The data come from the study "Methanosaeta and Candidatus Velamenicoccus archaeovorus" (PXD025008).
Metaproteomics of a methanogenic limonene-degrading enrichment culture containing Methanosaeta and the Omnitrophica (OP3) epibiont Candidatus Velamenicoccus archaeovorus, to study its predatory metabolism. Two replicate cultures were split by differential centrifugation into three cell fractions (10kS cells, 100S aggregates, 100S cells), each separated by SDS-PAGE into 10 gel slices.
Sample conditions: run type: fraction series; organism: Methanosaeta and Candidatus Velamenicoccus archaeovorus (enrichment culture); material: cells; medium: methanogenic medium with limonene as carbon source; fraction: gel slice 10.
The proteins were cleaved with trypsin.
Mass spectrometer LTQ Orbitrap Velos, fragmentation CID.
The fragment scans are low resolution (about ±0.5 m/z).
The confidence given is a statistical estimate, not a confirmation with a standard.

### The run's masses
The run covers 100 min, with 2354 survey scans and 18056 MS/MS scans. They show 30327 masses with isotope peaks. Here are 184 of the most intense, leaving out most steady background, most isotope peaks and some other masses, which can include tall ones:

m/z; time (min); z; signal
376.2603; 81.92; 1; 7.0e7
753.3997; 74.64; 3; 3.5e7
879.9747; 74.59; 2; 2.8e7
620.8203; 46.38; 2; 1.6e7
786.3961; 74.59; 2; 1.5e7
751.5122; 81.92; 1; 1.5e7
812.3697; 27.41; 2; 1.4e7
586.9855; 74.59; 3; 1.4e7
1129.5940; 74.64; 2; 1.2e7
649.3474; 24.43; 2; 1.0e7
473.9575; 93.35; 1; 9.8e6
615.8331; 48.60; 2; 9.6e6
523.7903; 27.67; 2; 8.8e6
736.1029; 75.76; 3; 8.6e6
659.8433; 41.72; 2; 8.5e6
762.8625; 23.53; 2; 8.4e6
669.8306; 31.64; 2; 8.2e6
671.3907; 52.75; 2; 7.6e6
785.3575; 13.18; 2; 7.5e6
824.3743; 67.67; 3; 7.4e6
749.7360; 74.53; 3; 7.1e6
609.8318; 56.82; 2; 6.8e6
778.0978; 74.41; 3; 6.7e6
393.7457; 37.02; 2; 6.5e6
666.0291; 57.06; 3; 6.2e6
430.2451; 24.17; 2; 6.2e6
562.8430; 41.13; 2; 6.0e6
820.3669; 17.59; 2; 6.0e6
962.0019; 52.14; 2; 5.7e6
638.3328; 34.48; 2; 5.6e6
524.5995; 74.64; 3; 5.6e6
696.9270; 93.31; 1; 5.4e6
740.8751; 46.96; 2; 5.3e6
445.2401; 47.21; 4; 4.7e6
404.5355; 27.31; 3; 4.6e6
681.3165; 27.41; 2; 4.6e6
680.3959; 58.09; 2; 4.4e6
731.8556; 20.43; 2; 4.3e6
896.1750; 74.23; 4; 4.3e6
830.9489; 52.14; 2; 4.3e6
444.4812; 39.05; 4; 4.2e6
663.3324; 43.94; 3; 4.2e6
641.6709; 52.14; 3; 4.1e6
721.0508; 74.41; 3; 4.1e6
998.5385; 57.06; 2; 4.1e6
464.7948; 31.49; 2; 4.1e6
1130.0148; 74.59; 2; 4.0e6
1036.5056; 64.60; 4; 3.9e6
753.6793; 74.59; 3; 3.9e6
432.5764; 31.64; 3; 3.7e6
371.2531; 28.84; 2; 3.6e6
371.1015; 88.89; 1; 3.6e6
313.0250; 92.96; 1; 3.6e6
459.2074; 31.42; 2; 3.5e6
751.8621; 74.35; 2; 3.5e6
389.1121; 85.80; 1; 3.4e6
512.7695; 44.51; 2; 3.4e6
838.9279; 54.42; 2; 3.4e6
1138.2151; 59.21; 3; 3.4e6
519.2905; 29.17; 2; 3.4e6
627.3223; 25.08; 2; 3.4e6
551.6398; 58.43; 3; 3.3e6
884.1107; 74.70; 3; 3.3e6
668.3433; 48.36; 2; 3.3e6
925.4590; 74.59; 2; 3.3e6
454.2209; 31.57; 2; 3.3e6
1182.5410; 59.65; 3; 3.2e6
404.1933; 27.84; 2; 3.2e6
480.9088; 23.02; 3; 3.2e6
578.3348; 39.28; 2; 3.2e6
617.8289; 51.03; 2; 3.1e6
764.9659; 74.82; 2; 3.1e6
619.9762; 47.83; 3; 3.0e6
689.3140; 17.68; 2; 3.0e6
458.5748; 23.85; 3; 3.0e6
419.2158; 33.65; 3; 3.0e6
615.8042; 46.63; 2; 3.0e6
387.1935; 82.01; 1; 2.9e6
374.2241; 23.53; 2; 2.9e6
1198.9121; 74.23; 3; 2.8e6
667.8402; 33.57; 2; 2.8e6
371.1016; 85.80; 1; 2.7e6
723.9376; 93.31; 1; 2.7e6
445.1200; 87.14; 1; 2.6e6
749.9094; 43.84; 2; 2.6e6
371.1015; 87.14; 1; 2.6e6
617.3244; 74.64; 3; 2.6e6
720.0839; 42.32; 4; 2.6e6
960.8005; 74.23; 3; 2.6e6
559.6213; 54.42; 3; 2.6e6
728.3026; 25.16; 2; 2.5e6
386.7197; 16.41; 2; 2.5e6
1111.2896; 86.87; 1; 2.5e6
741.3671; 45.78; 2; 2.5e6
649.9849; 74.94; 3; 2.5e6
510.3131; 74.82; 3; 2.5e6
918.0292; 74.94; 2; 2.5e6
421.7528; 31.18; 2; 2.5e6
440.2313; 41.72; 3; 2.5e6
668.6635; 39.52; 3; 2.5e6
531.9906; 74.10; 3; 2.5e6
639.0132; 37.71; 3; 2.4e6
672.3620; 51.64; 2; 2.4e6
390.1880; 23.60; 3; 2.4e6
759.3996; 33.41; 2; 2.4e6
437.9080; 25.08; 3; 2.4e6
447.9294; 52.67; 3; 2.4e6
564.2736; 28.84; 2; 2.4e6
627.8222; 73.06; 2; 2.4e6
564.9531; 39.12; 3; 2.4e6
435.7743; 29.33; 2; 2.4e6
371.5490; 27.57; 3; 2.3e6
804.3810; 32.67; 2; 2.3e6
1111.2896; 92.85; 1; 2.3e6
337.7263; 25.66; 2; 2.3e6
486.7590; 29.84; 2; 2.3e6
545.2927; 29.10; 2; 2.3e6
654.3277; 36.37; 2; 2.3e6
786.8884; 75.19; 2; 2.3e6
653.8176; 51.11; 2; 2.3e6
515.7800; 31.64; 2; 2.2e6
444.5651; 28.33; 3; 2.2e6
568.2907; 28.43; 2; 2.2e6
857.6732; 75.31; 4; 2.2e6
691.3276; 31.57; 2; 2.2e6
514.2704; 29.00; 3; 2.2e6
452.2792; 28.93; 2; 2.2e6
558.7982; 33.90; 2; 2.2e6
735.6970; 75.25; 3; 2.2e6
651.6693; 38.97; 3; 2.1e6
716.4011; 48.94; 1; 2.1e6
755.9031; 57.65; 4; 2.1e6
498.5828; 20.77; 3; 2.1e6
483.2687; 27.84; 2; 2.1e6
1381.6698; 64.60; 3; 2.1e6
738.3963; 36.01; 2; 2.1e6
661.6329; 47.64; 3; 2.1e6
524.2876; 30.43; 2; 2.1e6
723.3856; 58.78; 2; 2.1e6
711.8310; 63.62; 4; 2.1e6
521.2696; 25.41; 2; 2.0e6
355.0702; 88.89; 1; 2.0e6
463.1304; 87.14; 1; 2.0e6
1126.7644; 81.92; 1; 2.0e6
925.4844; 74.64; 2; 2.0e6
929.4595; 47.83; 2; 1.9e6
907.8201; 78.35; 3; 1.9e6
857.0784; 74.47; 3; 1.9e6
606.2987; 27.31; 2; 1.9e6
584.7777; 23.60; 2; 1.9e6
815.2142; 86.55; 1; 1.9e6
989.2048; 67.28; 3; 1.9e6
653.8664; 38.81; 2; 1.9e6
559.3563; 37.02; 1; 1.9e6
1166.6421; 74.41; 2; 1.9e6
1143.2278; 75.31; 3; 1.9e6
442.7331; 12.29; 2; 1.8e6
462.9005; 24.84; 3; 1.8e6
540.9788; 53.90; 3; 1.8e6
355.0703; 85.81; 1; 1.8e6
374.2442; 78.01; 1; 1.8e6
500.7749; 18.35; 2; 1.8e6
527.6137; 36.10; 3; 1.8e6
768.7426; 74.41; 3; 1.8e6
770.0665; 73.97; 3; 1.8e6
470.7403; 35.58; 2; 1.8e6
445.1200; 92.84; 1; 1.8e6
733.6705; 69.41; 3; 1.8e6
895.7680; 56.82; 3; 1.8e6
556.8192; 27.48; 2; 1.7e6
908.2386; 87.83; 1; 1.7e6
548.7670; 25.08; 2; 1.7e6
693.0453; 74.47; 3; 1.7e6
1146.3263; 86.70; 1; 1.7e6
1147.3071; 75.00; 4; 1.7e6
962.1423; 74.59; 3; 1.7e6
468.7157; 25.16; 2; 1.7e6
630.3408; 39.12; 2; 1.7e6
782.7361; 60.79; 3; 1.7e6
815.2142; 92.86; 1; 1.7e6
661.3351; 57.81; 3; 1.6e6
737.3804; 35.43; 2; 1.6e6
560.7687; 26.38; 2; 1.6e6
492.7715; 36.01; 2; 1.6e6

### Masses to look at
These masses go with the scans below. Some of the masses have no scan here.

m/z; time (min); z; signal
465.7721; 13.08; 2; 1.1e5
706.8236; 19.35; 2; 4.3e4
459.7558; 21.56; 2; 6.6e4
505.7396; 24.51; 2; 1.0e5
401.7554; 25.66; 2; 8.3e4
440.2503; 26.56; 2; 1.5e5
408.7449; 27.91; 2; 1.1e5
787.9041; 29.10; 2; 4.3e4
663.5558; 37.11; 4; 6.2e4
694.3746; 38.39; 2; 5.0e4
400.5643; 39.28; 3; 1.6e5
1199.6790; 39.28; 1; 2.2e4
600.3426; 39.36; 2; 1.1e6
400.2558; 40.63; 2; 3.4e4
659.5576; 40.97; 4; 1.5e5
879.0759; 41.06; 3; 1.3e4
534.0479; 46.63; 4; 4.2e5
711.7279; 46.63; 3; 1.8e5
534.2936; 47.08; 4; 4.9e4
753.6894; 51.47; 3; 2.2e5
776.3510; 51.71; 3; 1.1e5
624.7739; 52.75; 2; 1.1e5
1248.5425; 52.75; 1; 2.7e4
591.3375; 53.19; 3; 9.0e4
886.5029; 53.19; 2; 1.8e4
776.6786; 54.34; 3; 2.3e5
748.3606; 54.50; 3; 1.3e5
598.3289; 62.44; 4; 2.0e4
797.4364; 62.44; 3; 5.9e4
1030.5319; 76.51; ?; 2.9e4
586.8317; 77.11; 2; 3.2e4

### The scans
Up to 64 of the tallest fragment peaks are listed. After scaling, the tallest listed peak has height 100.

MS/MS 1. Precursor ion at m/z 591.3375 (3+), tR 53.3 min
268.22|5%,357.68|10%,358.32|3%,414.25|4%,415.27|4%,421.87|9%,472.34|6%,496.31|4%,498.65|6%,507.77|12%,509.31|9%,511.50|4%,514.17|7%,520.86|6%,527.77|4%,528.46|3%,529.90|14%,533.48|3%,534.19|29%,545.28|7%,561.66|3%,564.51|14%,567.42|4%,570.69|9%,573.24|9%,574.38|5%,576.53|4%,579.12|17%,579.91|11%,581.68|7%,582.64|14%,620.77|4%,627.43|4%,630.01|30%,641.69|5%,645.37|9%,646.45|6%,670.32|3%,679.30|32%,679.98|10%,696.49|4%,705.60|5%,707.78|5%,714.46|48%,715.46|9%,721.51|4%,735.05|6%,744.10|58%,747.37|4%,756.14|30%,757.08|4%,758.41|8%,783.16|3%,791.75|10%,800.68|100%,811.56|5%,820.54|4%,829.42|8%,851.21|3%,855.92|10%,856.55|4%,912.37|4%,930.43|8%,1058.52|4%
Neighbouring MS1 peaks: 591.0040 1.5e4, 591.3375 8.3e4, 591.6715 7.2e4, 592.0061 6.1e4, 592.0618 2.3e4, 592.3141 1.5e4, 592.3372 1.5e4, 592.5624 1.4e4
Match: ATLEVMLATKPTEVIR - 0.99
Annotated peaks:
mz,ion
268.22,b3-H2O
357.68,y6 2+
421.87,y7 2+
472.34,y8 2+
507.77,y9 2+
514.17,b5
529.90,b10 2+
534.19,y14 3+
564.51,y10 2+
630.01,y11 2+
645.37,b6
679.30,y12 2+
696.49,y6-H2O
714.46,y6
715.46,y6 isotope
744.10,y13 2+
758.41,b7
800.68,y14 2+
829.42,b8
851.21,y15 2+
930.43,b9
1058.52,b10

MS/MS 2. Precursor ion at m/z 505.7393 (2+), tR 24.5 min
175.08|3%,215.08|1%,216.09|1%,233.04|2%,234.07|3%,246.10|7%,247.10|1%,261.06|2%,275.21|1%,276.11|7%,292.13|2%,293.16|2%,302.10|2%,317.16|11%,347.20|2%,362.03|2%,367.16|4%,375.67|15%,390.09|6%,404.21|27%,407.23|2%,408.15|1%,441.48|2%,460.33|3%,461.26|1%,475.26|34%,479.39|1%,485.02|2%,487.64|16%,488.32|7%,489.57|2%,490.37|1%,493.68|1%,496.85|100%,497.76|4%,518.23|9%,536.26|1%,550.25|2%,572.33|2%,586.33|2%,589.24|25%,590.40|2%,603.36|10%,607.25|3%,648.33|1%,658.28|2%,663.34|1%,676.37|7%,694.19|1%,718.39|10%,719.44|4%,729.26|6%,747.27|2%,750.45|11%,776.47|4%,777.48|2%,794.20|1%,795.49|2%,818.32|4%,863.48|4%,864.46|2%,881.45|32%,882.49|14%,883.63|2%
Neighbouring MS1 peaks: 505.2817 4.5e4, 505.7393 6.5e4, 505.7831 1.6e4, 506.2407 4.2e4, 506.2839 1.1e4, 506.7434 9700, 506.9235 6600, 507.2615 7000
Match: EMFQASAAR - 0.99
Annotated peaks:
mz,ion
175.08,y1
246.10,y2
261.06,b2
317.16,y3
375.67,y7 2+
390.09,b3-H2O
404.21,y4
475.26,y5
496.85,prec-H2O 2+
518.23,b4-H2O
589.24,b5-H2O
590.40,b5-H2O isotope
603.36,y6
607.25,b5
676.37,b6-H2O
747.27,b7-H2O
750.45,y7
818.32,b8-H2O
863.48,y8-H2O
881.45,y8
882.49,y8 isotope

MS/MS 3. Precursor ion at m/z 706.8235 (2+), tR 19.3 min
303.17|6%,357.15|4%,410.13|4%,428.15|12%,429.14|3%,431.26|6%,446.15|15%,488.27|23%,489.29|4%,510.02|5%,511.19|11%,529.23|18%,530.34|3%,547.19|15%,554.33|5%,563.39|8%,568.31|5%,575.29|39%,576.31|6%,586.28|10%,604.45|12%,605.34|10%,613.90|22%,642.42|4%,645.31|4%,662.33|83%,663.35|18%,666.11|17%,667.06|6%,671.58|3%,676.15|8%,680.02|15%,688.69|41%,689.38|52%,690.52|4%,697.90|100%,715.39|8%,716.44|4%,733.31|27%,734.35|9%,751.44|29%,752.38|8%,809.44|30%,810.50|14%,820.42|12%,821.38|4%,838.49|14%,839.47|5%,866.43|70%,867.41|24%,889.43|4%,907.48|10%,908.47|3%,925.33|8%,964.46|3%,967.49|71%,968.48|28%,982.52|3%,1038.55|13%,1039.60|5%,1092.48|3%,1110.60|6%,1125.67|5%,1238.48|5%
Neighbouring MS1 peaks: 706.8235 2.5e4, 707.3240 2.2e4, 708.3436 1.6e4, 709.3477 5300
Match: ADTSATGFSSGQQR - 0.99
Annotated peaks:
mz,ion
303.17,y2
357.15,b4-H2O
428.15,b5-H2O
431.26,y3
446.15,b5
488.27,y4
489.29,y4 isotope
529.23,b6-H2O
530.34,b6-H2O isotope
547.19,b6
554.33,y11-H2O 2+
563.39,y11 2+
575.29,y5
586.28,b7-H2O
613.90,y12 2+
645.31,y6-NH3
662.33,y6
663.35,y6 isotope
697.90,prec-H2O 2+
733.31,b8-H2O
734.35,b8-H2O isotope
751.44,b8
752.38,b8 isotope
809.44,y7
810.50,y7 isotope
820.42,b9-H2O
838.49,b9
839.47,b9 isotope
866.43,y8
867.41,y8 isotope
907.48,b10-H2O
908.47,b10-H2O isotope
925.33,b10
964.46,b11-H2O
967.49,y9
968.48,y9 isotope
982.52,b11
1038.55,y10
1039.60,y10 isotope
1092.48,b12-H2O
1110.60,b12
1125.67,y11
1238.48,b13

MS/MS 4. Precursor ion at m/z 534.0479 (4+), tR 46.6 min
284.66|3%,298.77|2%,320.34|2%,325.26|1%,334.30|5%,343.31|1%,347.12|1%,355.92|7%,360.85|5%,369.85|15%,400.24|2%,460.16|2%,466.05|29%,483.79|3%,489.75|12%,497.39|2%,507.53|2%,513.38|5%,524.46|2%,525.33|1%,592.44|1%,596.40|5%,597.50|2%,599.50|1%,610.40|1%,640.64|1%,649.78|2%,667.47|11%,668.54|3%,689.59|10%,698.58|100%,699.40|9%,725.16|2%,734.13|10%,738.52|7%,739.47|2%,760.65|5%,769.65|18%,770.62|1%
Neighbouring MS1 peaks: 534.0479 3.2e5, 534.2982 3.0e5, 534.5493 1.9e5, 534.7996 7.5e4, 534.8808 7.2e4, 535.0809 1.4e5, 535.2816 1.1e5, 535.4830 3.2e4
Match: KTLGPVAAPTEVHFVNDLPK - 0.99
Annotated peaks:
mz,ion
369.85,b8 2+
400.24,b4
466.05,y12 3+
489.75,y13 3+
524.46,b11-H2O 2+
596.40,b6
597.50,b6 isotope
667.47,b7
668.54,b7 isotope
689.59,y12-H2O 2+
698.58,y12 2+
734.13,y13 2+
738.52,b8
739.47,b8 isotope
769.65,y14 2+

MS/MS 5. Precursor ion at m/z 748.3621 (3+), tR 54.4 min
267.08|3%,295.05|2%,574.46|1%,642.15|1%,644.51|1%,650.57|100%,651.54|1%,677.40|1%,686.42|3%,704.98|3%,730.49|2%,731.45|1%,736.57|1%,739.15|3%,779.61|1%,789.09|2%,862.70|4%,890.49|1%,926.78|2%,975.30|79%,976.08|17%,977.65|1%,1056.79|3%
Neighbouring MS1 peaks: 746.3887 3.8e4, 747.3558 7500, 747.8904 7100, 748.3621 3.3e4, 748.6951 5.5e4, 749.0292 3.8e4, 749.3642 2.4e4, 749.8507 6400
Match: MYPQFAATADKEGFPEIAEK - 0.90
Annotated peaks:
mz,ion
267.08,a2
295.05,b2
650.57,y18 3+
686.42,y6
704.98,y19 3+
862.70,y16 2+
926.78,y17 2+
975.30,y18 2+
1056.79,y19 2+

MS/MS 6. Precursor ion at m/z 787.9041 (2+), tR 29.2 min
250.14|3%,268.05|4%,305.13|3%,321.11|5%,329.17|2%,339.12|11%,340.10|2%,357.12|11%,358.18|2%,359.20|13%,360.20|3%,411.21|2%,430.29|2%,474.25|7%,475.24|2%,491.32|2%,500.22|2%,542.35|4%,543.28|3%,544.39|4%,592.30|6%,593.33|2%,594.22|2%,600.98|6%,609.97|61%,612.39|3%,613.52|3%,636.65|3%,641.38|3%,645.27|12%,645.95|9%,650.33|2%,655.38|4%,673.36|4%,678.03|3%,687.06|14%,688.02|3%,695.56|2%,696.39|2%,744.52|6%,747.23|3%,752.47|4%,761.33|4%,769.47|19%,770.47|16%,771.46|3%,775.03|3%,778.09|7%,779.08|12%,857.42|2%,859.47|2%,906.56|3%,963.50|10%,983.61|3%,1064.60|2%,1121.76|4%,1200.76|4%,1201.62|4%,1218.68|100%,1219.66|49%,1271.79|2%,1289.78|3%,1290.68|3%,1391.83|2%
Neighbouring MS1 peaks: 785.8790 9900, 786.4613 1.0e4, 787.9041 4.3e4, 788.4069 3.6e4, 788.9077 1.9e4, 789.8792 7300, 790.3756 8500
Match: SPTAPGTGNSITSVTGK - 0.99
Annotated peaks:
mz,ion
268.05,b3-H2O
305.13,y3
329.17,a4
339.12,b4-H2O
357.12,b4
358.18,b4 isotope
474.25,y5-NH3
475.24,y5-NH3 isotope
491.32,y5
592.30,y6
593.33,y6 isotope
594.22,b7-H2O
609.97,y13 2+
612.39,b7
641.38,a8
645.27,y14 2+
687.06,y15-H2O 2+
744.52,y16 2+
779.08,prec-H2O 2+
906.56,y9
963.50,y10
983.61,b11
1064.60,y11
1218.68,y13
1219.66,y13 isotope
1289.78,y14
1290.68,y14 isotope

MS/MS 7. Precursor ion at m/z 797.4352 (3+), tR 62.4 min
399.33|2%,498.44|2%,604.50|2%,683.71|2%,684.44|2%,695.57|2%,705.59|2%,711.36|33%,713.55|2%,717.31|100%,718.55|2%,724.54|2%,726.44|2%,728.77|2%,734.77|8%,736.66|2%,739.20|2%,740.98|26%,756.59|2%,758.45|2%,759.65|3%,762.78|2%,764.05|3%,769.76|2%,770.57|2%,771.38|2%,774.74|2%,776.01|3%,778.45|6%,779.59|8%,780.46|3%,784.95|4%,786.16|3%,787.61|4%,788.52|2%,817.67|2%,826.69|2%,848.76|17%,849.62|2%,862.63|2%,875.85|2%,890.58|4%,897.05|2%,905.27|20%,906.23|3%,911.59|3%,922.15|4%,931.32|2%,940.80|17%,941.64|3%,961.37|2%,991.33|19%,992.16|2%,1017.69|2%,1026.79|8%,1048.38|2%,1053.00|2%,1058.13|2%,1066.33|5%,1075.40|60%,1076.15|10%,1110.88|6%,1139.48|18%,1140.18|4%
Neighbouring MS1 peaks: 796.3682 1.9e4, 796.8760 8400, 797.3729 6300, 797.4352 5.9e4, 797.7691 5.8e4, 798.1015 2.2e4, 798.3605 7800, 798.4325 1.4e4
Match: IGAPATAIIDTAGAEKADLIVVGSH - 0.99
Annotated peaks:
mz,ion
399.33,y4
711.36,y22-H2O 3+
717.31,y22 3+
740.98,b16 2+ or y23 3+
848.76,y17 2+
890.58,b19 2+
905.27,y18 2+
940.80,y19 2+
991.33,y20 2+
1026.79,y21 2+
1075.40,y22 2+
1139.48,y24 2+

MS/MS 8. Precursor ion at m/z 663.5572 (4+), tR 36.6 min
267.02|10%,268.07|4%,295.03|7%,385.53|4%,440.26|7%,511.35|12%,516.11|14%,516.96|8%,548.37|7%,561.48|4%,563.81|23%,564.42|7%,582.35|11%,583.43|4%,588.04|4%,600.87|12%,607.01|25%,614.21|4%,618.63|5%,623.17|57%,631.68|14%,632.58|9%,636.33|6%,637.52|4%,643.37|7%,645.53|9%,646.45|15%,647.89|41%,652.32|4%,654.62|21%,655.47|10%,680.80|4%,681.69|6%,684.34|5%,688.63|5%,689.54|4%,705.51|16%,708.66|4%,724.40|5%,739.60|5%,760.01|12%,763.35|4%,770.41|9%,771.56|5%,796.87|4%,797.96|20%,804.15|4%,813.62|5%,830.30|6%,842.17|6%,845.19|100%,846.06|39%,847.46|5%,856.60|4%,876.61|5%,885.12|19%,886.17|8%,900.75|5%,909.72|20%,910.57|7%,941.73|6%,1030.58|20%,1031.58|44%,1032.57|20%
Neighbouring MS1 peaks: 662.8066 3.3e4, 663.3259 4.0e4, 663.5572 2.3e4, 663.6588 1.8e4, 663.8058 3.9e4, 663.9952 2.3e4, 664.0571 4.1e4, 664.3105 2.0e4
Match: YPNYAM(+15.99)NVGHQGEYAGITSAAHAGR - 0.98
Annotated peaks:
mz,ion
440.26,y4
511.35,y5
582.35,y6
583.43,y6 isotope
588.04,y12 2+
646.45,b11 2+
680.80,y14 2+
705.51,y21 3+
760.01,y22 3+
770.41,y8
771.56,y8 isotope
797.96,y23 3+
813.62,y16 2+
842.17,y17 2+
856.60,b15 2+
885.12,b16 2+

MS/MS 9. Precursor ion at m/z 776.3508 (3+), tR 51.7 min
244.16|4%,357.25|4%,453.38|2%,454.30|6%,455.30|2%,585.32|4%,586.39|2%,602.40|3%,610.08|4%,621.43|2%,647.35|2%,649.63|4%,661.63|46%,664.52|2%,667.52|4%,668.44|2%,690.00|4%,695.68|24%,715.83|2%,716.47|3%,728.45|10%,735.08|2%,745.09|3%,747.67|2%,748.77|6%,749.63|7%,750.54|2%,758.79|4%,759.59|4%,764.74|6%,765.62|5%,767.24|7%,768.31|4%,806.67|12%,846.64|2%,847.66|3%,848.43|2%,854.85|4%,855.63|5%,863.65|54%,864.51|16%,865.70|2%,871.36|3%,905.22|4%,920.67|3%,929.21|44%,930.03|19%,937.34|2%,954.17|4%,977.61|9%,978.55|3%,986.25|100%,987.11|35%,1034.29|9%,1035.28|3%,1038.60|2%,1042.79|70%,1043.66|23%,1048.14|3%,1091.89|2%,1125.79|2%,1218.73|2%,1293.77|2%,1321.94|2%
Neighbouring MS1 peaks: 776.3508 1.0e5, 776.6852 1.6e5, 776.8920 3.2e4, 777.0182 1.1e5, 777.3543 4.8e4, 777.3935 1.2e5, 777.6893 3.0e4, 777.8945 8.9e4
Match: SGVLNMNDYDGNGYYFNAGKK - 0.99
Annotated peaks:
mz,ion
244.16,b3
357.25,b4
454.30,b5-NH3
455.30,b5-NH3 isotope
585.32,b6-NH3
602.40,b6
610.08,y11 2+
647.35,y6-NH3
664.52,y6
667.52,y12 2+
695.68,y18 3+
716.47,b7
728.45,y19 3+
748.77,y13 2+
806.67,y14 2+
863.65,y15 2+
929.21,y16 2+
986.25,y17 2+
1034.29,y18-NH3 2+
1042.79,y18 2+
1218.73,y11

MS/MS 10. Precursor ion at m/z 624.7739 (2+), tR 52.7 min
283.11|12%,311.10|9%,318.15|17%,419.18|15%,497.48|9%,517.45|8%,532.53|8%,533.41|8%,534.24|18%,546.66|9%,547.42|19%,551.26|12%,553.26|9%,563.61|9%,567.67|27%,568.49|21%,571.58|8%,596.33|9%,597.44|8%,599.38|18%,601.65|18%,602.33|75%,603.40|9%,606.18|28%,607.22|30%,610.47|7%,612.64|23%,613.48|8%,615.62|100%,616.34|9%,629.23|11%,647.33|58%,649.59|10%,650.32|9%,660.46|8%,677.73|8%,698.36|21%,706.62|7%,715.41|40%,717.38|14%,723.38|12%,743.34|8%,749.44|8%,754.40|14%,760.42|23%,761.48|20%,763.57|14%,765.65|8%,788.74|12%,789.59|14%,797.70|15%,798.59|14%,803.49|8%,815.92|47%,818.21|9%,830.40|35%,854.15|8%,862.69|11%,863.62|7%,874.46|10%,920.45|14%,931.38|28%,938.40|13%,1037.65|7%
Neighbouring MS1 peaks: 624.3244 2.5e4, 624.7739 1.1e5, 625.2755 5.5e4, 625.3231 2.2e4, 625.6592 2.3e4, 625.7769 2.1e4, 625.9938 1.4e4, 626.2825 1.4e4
Match: YFAGYIDTPDS - 0.99
Annotated peaks:
mz,ion
283.11,a2
311.10,b2
318.15,y3
419.18,y4
534.24,y5
602.33,b5
603.40,b5 isotope
615.62,prec-H2O 2+
647.33,y6
715.41,b6
830.40,b7
920.45,y9-H2O
931.38,b8
938.40,y9

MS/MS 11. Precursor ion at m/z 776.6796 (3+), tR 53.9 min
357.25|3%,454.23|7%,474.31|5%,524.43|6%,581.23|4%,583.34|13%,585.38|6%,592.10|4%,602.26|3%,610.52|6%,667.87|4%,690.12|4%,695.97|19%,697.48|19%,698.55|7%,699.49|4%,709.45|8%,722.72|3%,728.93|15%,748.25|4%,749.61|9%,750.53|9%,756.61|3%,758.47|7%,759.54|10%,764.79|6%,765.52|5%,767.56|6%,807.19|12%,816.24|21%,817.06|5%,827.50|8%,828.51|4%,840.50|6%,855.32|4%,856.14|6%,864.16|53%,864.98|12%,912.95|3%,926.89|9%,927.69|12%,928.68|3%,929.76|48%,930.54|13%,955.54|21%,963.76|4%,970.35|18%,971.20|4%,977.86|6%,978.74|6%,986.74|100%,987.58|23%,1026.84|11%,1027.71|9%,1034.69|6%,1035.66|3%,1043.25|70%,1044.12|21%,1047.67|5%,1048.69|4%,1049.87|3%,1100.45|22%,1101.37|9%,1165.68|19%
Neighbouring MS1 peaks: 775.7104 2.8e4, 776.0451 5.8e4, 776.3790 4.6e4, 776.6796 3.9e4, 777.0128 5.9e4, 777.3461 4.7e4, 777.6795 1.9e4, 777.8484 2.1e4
Compared with scan 9, the neutral mass is about 0.99 Da heavier. The peaks in common include that scan's b4, b6, y11 2+, y12 2+, y17 2+, y18 2+, y18 3+ and y19 3+.
Match: SGVLNMNDYDGN(+0.98)GYYFNAGKK - 0.90; or SGVLNMNDYDGNGYYFN(+0.98)AGKK - 0.05
Positional isomers that this scan does not fully resolve.
Annotated peaks (best match):
mz,ion
357.25,b4
454.23,b5-NH3
602.26,b6
610.52,y11 2+
667.87,y12 2+
695.97,y18 3+
728.93,y19 3+
749.61,y13 2+
807.19,y14 2+
827.50,y7
828.51,y7 isotope
864.16,y15 2+
929.76,y16 2+
986.74,y17 2+
1043.25,y18 2+
1047.67,y9
1048.69,y9 isotope

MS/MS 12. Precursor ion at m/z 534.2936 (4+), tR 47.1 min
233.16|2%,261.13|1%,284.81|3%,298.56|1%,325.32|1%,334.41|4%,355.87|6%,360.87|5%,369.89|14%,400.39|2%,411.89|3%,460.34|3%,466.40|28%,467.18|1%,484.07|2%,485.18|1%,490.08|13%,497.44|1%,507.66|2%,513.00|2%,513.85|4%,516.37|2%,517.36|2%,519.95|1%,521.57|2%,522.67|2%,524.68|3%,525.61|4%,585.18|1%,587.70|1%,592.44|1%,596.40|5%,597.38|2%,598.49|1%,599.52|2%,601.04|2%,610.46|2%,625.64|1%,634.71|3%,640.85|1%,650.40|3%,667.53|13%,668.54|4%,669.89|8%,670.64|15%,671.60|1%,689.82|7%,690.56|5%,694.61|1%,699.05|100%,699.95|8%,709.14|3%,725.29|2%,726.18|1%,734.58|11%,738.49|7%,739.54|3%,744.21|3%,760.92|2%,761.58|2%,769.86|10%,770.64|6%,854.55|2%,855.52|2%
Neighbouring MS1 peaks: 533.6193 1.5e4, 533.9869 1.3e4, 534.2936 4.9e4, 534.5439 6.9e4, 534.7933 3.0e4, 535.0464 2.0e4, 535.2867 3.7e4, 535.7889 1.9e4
Compared with scan 4, this peptide measures about 0.98 Da heavier. Shared peaks include that scan's b7, b8, b8 2+, y12 2+, y12 3+, y13 2+, y13 3+ and y14 2+.
Match: KTLGPVAAPTEVHFVN(+0.98)DLPK - 0.60; or something else - 0.40
Annotated peaks:
mz,ion
369.89,b8 2+
466.40,y12 3+
490.08,y13 3+
596.40,b6
597.38,b6 isotope
667.53,b7
668.54,b7 isotope
699.05,y12 2+
734.58,y13 2+
738.49,b8
739.54,b8 isotope
769.86,y14 2+

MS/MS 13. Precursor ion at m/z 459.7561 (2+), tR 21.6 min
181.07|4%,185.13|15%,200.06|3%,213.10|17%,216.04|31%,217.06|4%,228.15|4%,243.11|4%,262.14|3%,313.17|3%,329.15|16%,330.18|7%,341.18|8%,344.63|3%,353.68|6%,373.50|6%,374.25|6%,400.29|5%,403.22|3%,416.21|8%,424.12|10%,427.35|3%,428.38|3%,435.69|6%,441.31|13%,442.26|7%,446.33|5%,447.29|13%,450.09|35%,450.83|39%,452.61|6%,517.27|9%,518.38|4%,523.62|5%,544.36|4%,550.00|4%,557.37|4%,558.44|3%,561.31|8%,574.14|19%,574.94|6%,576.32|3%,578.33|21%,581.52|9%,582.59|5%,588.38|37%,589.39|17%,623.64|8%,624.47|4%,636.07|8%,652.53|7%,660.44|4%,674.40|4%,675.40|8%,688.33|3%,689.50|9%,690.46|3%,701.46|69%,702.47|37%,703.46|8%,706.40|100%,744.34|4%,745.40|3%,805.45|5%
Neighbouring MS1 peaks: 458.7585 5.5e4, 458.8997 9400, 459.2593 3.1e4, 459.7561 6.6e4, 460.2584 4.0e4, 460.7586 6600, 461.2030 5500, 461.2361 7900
Match: IVQSWSAK - 0.70; or something else - 0.30
Annotated peaks:
mz,ion
185.13,a2
213.10,b2
313.17,a3
341.18,b3
450.83,prec-H2O 2+
561.31,y5-NH3
578.33,y5
688.33,y6-H2O
701.46,b6
702.47,b6 isotope
706.40,y6
805.45,y7

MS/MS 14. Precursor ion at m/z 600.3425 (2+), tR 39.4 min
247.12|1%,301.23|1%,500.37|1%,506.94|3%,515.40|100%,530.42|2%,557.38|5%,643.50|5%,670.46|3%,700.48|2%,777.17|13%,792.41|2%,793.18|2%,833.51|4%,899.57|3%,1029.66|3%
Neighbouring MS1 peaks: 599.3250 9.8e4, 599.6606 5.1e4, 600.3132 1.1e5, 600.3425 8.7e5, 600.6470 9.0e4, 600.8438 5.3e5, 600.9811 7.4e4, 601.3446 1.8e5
Match: GIPVYIGAQGPK - 0.99
Annotated peaks:
mz,ion
301.23,y3
500.37,y5
515.40,y10 2+
530.42,b5
557.38,y6
643.50,b6
670.46,y7
700.48,b7
833.51,y8
899.57,b9
1029.66,y10

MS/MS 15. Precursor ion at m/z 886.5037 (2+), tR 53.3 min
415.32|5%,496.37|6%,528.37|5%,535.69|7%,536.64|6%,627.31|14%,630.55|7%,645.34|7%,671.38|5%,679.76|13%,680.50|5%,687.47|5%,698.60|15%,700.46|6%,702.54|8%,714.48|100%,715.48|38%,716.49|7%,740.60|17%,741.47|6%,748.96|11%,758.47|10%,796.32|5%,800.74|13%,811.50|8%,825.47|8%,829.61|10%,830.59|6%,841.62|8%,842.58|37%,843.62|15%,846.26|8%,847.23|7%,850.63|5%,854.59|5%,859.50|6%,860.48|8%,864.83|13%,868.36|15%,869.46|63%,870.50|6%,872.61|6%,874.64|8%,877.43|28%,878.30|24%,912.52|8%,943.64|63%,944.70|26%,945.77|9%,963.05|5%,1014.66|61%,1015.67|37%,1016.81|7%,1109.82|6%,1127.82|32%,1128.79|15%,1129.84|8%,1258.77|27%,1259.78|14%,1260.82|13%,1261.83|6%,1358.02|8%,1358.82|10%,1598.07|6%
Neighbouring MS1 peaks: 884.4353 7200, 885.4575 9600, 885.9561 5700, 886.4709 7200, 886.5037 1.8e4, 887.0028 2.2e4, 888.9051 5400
Same neutral mass as scan 1, in a different charge state and at about the same time. Shared peaks include that scan's b6, b7, b8, y6, y12 2+ and y14 2+.
Match: ATLEVMLATKPTEVIR - 0.99
Annotated peaks:
mz,ion
415.32,b4
496.37,b5-H2O
627.31,b6-H2O
645.34,b6
679.76,y12 2+
714.48,y6
715.48,y6 isotope
740.60,b7-H2O
758.47,b7
800.74,y14 2+
811.50,b8-H2O
825.47,y7-NH3
829.61,b8
830.59,b8 isotope
842.58,y7
843.62,y7 isotope
877.43,prec-H2O 2+
912.52,b9-H2O
943.64,y8
944.70,y8 isotope
1014.66,y9
1015.67,y9 isotope
1109.82,y10-H2O
1127.82,y10
1128.79,y10 isotope
1258.77,y11
1259.78,y11 isotope
1598.07,b15

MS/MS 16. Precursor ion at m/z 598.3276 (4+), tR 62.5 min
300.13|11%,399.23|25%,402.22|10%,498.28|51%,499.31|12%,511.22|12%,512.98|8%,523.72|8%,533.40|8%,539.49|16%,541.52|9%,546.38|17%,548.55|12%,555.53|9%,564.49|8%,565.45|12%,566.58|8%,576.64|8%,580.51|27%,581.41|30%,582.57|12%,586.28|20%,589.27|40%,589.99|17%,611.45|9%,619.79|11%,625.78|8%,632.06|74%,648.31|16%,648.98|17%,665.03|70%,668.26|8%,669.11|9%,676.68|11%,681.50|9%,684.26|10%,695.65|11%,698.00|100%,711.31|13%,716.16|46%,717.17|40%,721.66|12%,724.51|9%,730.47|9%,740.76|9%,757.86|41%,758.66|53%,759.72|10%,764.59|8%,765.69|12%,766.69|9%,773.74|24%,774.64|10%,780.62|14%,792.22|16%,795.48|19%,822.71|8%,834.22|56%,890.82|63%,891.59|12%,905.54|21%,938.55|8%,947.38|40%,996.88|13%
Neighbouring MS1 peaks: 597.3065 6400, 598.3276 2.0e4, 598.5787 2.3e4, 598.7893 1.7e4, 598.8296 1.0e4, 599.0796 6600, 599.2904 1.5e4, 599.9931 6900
Match: IGAPATAIIDTAGAEKADLIVVGSH - 0.99
Annotated peaks:
mz,ion
300.13,y3
399.23,y4
498.28,y5
499.31,y5 isotope
511.22,b6
512.98,b11 2+
539.49,b12-H2O 2+
548.55,b12 2+
611.45,y6
619.79,y12 2+
648.31,y13 2+
684.26,y14 2+
724.51,y7
740.76,b16 2+ or y23 3+
792.22,y16 2+
834.22,b18 2+
890.82,b19 2+
947.38,b20 2+
996.88,b21 2+

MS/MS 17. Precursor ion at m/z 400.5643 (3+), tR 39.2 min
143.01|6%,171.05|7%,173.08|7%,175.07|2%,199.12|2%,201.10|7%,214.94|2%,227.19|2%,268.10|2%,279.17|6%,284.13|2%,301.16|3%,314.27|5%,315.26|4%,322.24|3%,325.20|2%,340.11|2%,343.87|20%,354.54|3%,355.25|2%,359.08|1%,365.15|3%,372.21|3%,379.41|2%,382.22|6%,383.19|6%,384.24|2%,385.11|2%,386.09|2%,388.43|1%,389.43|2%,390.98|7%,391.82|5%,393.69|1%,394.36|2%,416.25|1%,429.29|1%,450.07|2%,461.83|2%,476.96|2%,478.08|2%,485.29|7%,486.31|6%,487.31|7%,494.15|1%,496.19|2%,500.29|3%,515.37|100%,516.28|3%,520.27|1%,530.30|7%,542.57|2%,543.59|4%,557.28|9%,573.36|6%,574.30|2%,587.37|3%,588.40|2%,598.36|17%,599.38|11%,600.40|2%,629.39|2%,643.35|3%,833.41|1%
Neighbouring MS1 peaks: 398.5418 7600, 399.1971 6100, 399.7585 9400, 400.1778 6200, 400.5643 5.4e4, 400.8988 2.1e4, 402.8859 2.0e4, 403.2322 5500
The same neutral mass as scan 14, at another charge and at about the same time. Shared peaks include scan 14's b5, b6, y3, y5, y6 and y10 2+.
Match: GIPVYIGAQGPK - 0.99
Annotated peaks:
mz,ion
143.01,a2
171.05,b2
279.17,y6 2+
301.16,y3
322.24,b6 2+
500.29,y5
515.37,y10 2+
530.30,b5
557.28,y6
643.35,b6

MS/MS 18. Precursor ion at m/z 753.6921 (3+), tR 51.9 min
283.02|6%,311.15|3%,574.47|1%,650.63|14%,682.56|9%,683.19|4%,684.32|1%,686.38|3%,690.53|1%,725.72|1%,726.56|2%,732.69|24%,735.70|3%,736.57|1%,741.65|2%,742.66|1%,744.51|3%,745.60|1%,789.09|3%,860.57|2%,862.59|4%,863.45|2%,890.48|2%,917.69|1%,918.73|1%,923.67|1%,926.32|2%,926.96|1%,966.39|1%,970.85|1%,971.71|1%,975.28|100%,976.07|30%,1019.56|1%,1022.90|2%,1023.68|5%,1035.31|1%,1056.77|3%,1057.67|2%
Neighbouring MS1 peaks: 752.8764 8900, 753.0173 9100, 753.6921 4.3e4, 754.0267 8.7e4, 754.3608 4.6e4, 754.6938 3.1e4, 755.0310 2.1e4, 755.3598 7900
Relative to scan 5, this peptide measures about 15.99 Da heavier. Shared peaks include that scan's y6, y16 2+, y18 2+ and y18 3+. Shifted by that mass: scan 5's b2 to 311.15.
Match: M(+15.99)YPQFAATADKEGFPEIAEK - 0.90
Annotated peaks:
mz,ion
283.02,a2
311.15,b2
650.63,y18 3+
683.19,b5
684.32,b5 isotope
686.38,y6
744.51,y14-H2O 2+
789.09,y15 2+
862.59,y16 2+
890.48,y8
975.28,y18 2+

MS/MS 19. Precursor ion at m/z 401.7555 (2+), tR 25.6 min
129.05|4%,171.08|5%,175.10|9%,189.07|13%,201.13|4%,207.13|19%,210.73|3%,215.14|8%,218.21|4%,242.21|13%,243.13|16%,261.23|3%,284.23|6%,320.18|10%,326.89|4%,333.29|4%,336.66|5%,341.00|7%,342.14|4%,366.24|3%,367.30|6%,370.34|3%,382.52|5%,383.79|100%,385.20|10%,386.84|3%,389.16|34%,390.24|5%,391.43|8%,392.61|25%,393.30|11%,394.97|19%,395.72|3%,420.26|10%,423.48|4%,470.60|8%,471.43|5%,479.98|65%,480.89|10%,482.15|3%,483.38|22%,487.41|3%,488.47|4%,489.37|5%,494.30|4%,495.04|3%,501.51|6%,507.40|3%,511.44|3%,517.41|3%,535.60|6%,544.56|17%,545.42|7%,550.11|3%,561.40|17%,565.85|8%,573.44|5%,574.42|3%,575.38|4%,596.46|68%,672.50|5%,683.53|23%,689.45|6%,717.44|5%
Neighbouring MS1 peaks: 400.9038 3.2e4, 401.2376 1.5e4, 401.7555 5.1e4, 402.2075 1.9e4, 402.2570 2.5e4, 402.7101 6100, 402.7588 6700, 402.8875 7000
Match: LKQLIST - 0.98
Annotated peaks:
mz,ion
189.07,y2-H2O
207.13,y2
242.21,b2
320.18,y3
370.34,b3
392.61,prec-H2O 2+
483.38,b4
561.40,y5
596.46,b5
683.53,b6
689.45,y6

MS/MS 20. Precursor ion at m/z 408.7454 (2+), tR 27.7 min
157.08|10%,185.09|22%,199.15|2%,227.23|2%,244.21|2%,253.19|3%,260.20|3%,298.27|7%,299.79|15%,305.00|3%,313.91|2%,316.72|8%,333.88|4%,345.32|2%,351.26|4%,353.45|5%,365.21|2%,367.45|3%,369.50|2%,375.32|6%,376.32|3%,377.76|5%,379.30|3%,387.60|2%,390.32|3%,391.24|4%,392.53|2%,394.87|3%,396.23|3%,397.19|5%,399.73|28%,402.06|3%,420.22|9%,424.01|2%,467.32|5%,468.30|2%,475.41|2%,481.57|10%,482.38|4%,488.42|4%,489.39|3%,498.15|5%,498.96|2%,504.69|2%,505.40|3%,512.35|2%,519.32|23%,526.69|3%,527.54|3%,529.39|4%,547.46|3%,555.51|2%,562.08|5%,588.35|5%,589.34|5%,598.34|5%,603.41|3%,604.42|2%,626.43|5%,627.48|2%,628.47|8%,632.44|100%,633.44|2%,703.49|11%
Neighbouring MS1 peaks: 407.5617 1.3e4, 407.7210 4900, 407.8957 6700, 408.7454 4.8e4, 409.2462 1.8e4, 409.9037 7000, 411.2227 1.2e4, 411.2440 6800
Match: LALVDASK - 0.95
Annotated peaks:
mz,ion
157.08,a2
185.09,b2
298.27,b3
316.72,y6 2+
379.30,b4-H2O
399.73,prec-H2O 2+
420.22,y4
512.35,b5
519.32,y5
632.44,y6
633.44,y6 isotope
703.49,y7

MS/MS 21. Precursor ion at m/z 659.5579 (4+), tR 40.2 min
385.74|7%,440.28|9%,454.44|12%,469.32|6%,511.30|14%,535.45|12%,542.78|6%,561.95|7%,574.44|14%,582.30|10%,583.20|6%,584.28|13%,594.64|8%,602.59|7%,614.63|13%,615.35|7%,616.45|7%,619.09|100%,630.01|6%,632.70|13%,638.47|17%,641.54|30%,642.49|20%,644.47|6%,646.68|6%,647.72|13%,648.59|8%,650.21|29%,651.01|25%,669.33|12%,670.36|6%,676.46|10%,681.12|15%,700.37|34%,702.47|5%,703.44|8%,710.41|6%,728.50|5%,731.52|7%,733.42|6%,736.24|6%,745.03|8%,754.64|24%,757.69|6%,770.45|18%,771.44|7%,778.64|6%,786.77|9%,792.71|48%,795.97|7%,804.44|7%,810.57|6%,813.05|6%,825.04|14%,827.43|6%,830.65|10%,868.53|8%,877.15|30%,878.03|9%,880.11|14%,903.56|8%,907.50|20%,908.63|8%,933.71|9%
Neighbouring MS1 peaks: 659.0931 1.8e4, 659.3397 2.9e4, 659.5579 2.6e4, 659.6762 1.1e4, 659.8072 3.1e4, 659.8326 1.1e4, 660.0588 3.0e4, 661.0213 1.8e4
Relative to scan 8, this peptide measures about 16.00 Da lighter. The peaks in common include scan 8's y4, y5, y6, y8 and y14 2+. Moved by the same mass, divided by the ion's charge: that scan's b11 2+ to 638.47, b16 2+ to 877.15, y21 3+ to 700.37, y22 3+ to 754.64, y23 3+ to 792.71.
Match: YPNYAMNVGHQGEYAGITSAAHAGR - 0.99
Annotated peaks:
mz,ion
440.28,y4
454.44,y14 3+
511.30,y5
574.44,b10 2+
582.30,y6
638.47,b11 2+
669.33,y7
670.36,y7 isotope
681.12,y14 2+
700.37,y21 3+
731.52,b13 2+
745.03,y15 2+
754.64,y22 3+
770.45,y8
771.44,y8 isotope
792.71,y23 3+
813.05,b14 2+
825.04,y24 3+
877.15,b16 2+
933.71,b17 2+

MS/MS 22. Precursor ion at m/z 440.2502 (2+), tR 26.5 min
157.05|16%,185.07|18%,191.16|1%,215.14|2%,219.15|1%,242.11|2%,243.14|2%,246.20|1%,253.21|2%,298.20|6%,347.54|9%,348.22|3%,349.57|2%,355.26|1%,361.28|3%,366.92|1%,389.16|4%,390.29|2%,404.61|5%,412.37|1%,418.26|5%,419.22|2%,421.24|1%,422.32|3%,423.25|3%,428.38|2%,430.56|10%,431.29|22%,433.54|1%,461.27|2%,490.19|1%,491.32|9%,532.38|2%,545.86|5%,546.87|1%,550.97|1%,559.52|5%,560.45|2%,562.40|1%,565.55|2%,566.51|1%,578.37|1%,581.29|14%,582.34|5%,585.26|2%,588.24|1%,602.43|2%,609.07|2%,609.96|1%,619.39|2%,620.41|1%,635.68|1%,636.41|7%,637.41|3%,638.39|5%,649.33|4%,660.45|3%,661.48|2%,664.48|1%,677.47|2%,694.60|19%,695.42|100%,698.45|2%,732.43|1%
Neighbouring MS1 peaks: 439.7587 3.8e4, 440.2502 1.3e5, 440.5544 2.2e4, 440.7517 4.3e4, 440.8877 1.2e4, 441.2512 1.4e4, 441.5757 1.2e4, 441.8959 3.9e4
Match: AIYLNTGK - 0.40; or something else - 0.60
Annotated peaks:
mz,ion
157.05,a2
185.07,b2
348.22,b3
431.29,prec-H2O 2+
461.27,b4
695.42,y6

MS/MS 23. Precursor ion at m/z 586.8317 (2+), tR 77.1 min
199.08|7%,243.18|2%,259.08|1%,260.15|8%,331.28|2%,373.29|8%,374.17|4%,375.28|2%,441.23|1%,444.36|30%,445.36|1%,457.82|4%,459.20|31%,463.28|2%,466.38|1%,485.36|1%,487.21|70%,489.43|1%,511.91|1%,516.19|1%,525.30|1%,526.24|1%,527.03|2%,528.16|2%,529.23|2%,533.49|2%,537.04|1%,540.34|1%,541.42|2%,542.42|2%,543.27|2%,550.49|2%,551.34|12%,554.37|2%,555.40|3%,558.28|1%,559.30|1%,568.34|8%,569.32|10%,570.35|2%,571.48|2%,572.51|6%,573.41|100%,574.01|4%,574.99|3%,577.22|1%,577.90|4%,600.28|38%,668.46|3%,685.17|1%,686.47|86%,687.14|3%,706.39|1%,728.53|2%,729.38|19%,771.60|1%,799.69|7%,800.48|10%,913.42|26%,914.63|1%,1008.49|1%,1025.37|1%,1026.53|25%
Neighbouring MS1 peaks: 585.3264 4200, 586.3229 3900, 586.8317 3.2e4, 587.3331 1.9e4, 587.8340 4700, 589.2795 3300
Match: (-17.03)-QFDLLEAILK - 0.99
Annotated peaks:
mz,ion
260.15,y2
373.29,y3
374.17,b3
444.36,y4
445.36,y4 isotope
457.82,y8 2+
459.20,a4
487.21,b4
555.40,y5-H2O
573.41,y5
577.90,prec-H2O 2+
600.28,b5
668.46,y6-H2O
686.47,y6
729.38,b6
799.69,y7
800.48,b7
913.42,b8
1026.53,b9

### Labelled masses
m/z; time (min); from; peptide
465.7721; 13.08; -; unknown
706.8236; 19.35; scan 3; ADTSATGFSSGQQR
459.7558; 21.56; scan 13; IVQSWSAK (uncertain)
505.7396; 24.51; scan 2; EMFQASAAR
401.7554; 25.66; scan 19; LKQLIST
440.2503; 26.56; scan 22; AIYLNTGK (only a guess)
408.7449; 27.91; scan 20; LALVDASK
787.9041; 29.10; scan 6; SPTAPGTGNSITSVTGK
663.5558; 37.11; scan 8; YPNYAM(+15.99)NVGHQGEYAGITSAAHAGR
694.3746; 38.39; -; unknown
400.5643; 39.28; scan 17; GIPVYIGAQGPK
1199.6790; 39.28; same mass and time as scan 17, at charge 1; GIPVYIGAQGPK
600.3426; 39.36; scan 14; GIPVYIGAQGPK
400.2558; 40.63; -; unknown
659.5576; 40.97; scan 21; YPNYAMNVGHQGEYAGITSAAHAGR
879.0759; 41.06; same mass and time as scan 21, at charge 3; YPNYAMNVGHQGEYAGITSAAHAGR
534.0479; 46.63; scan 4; KTLGPVAAPTEVHFVNDLPK
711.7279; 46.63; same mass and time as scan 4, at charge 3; KTLGPVAAPTEVHFVNDLPK
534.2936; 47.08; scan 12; KTLGPVAAPTEVHFVN(+0.98)DLPK (uncertain)
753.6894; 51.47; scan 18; M(+15.99)YPQFAATADKEGFPEIAEK
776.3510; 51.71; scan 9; SGVLNMNDYDGNGYYFNAGKK
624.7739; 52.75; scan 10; YFAGYIDTPDS
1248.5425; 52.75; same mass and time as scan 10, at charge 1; YFAGYIDTPDS
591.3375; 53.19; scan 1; ATLEVMLATKPTEVIR
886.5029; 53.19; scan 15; ATLEVMLATKPTEVIR
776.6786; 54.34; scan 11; SGVLNMNDYDGN(+0.98)GYYFNAGKK (site uncertain)
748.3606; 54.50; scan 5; MYPQFAATADKEGFPEIAEK
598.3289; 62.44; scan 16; IGAPATAIIDTAGAEKADLIVVGSH
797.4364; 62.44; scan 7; IGAPATAIIDTAGAEKADLIVVGSH
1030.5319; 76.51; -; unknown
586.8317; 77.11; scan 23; (-17.03)-QFDLLEAILK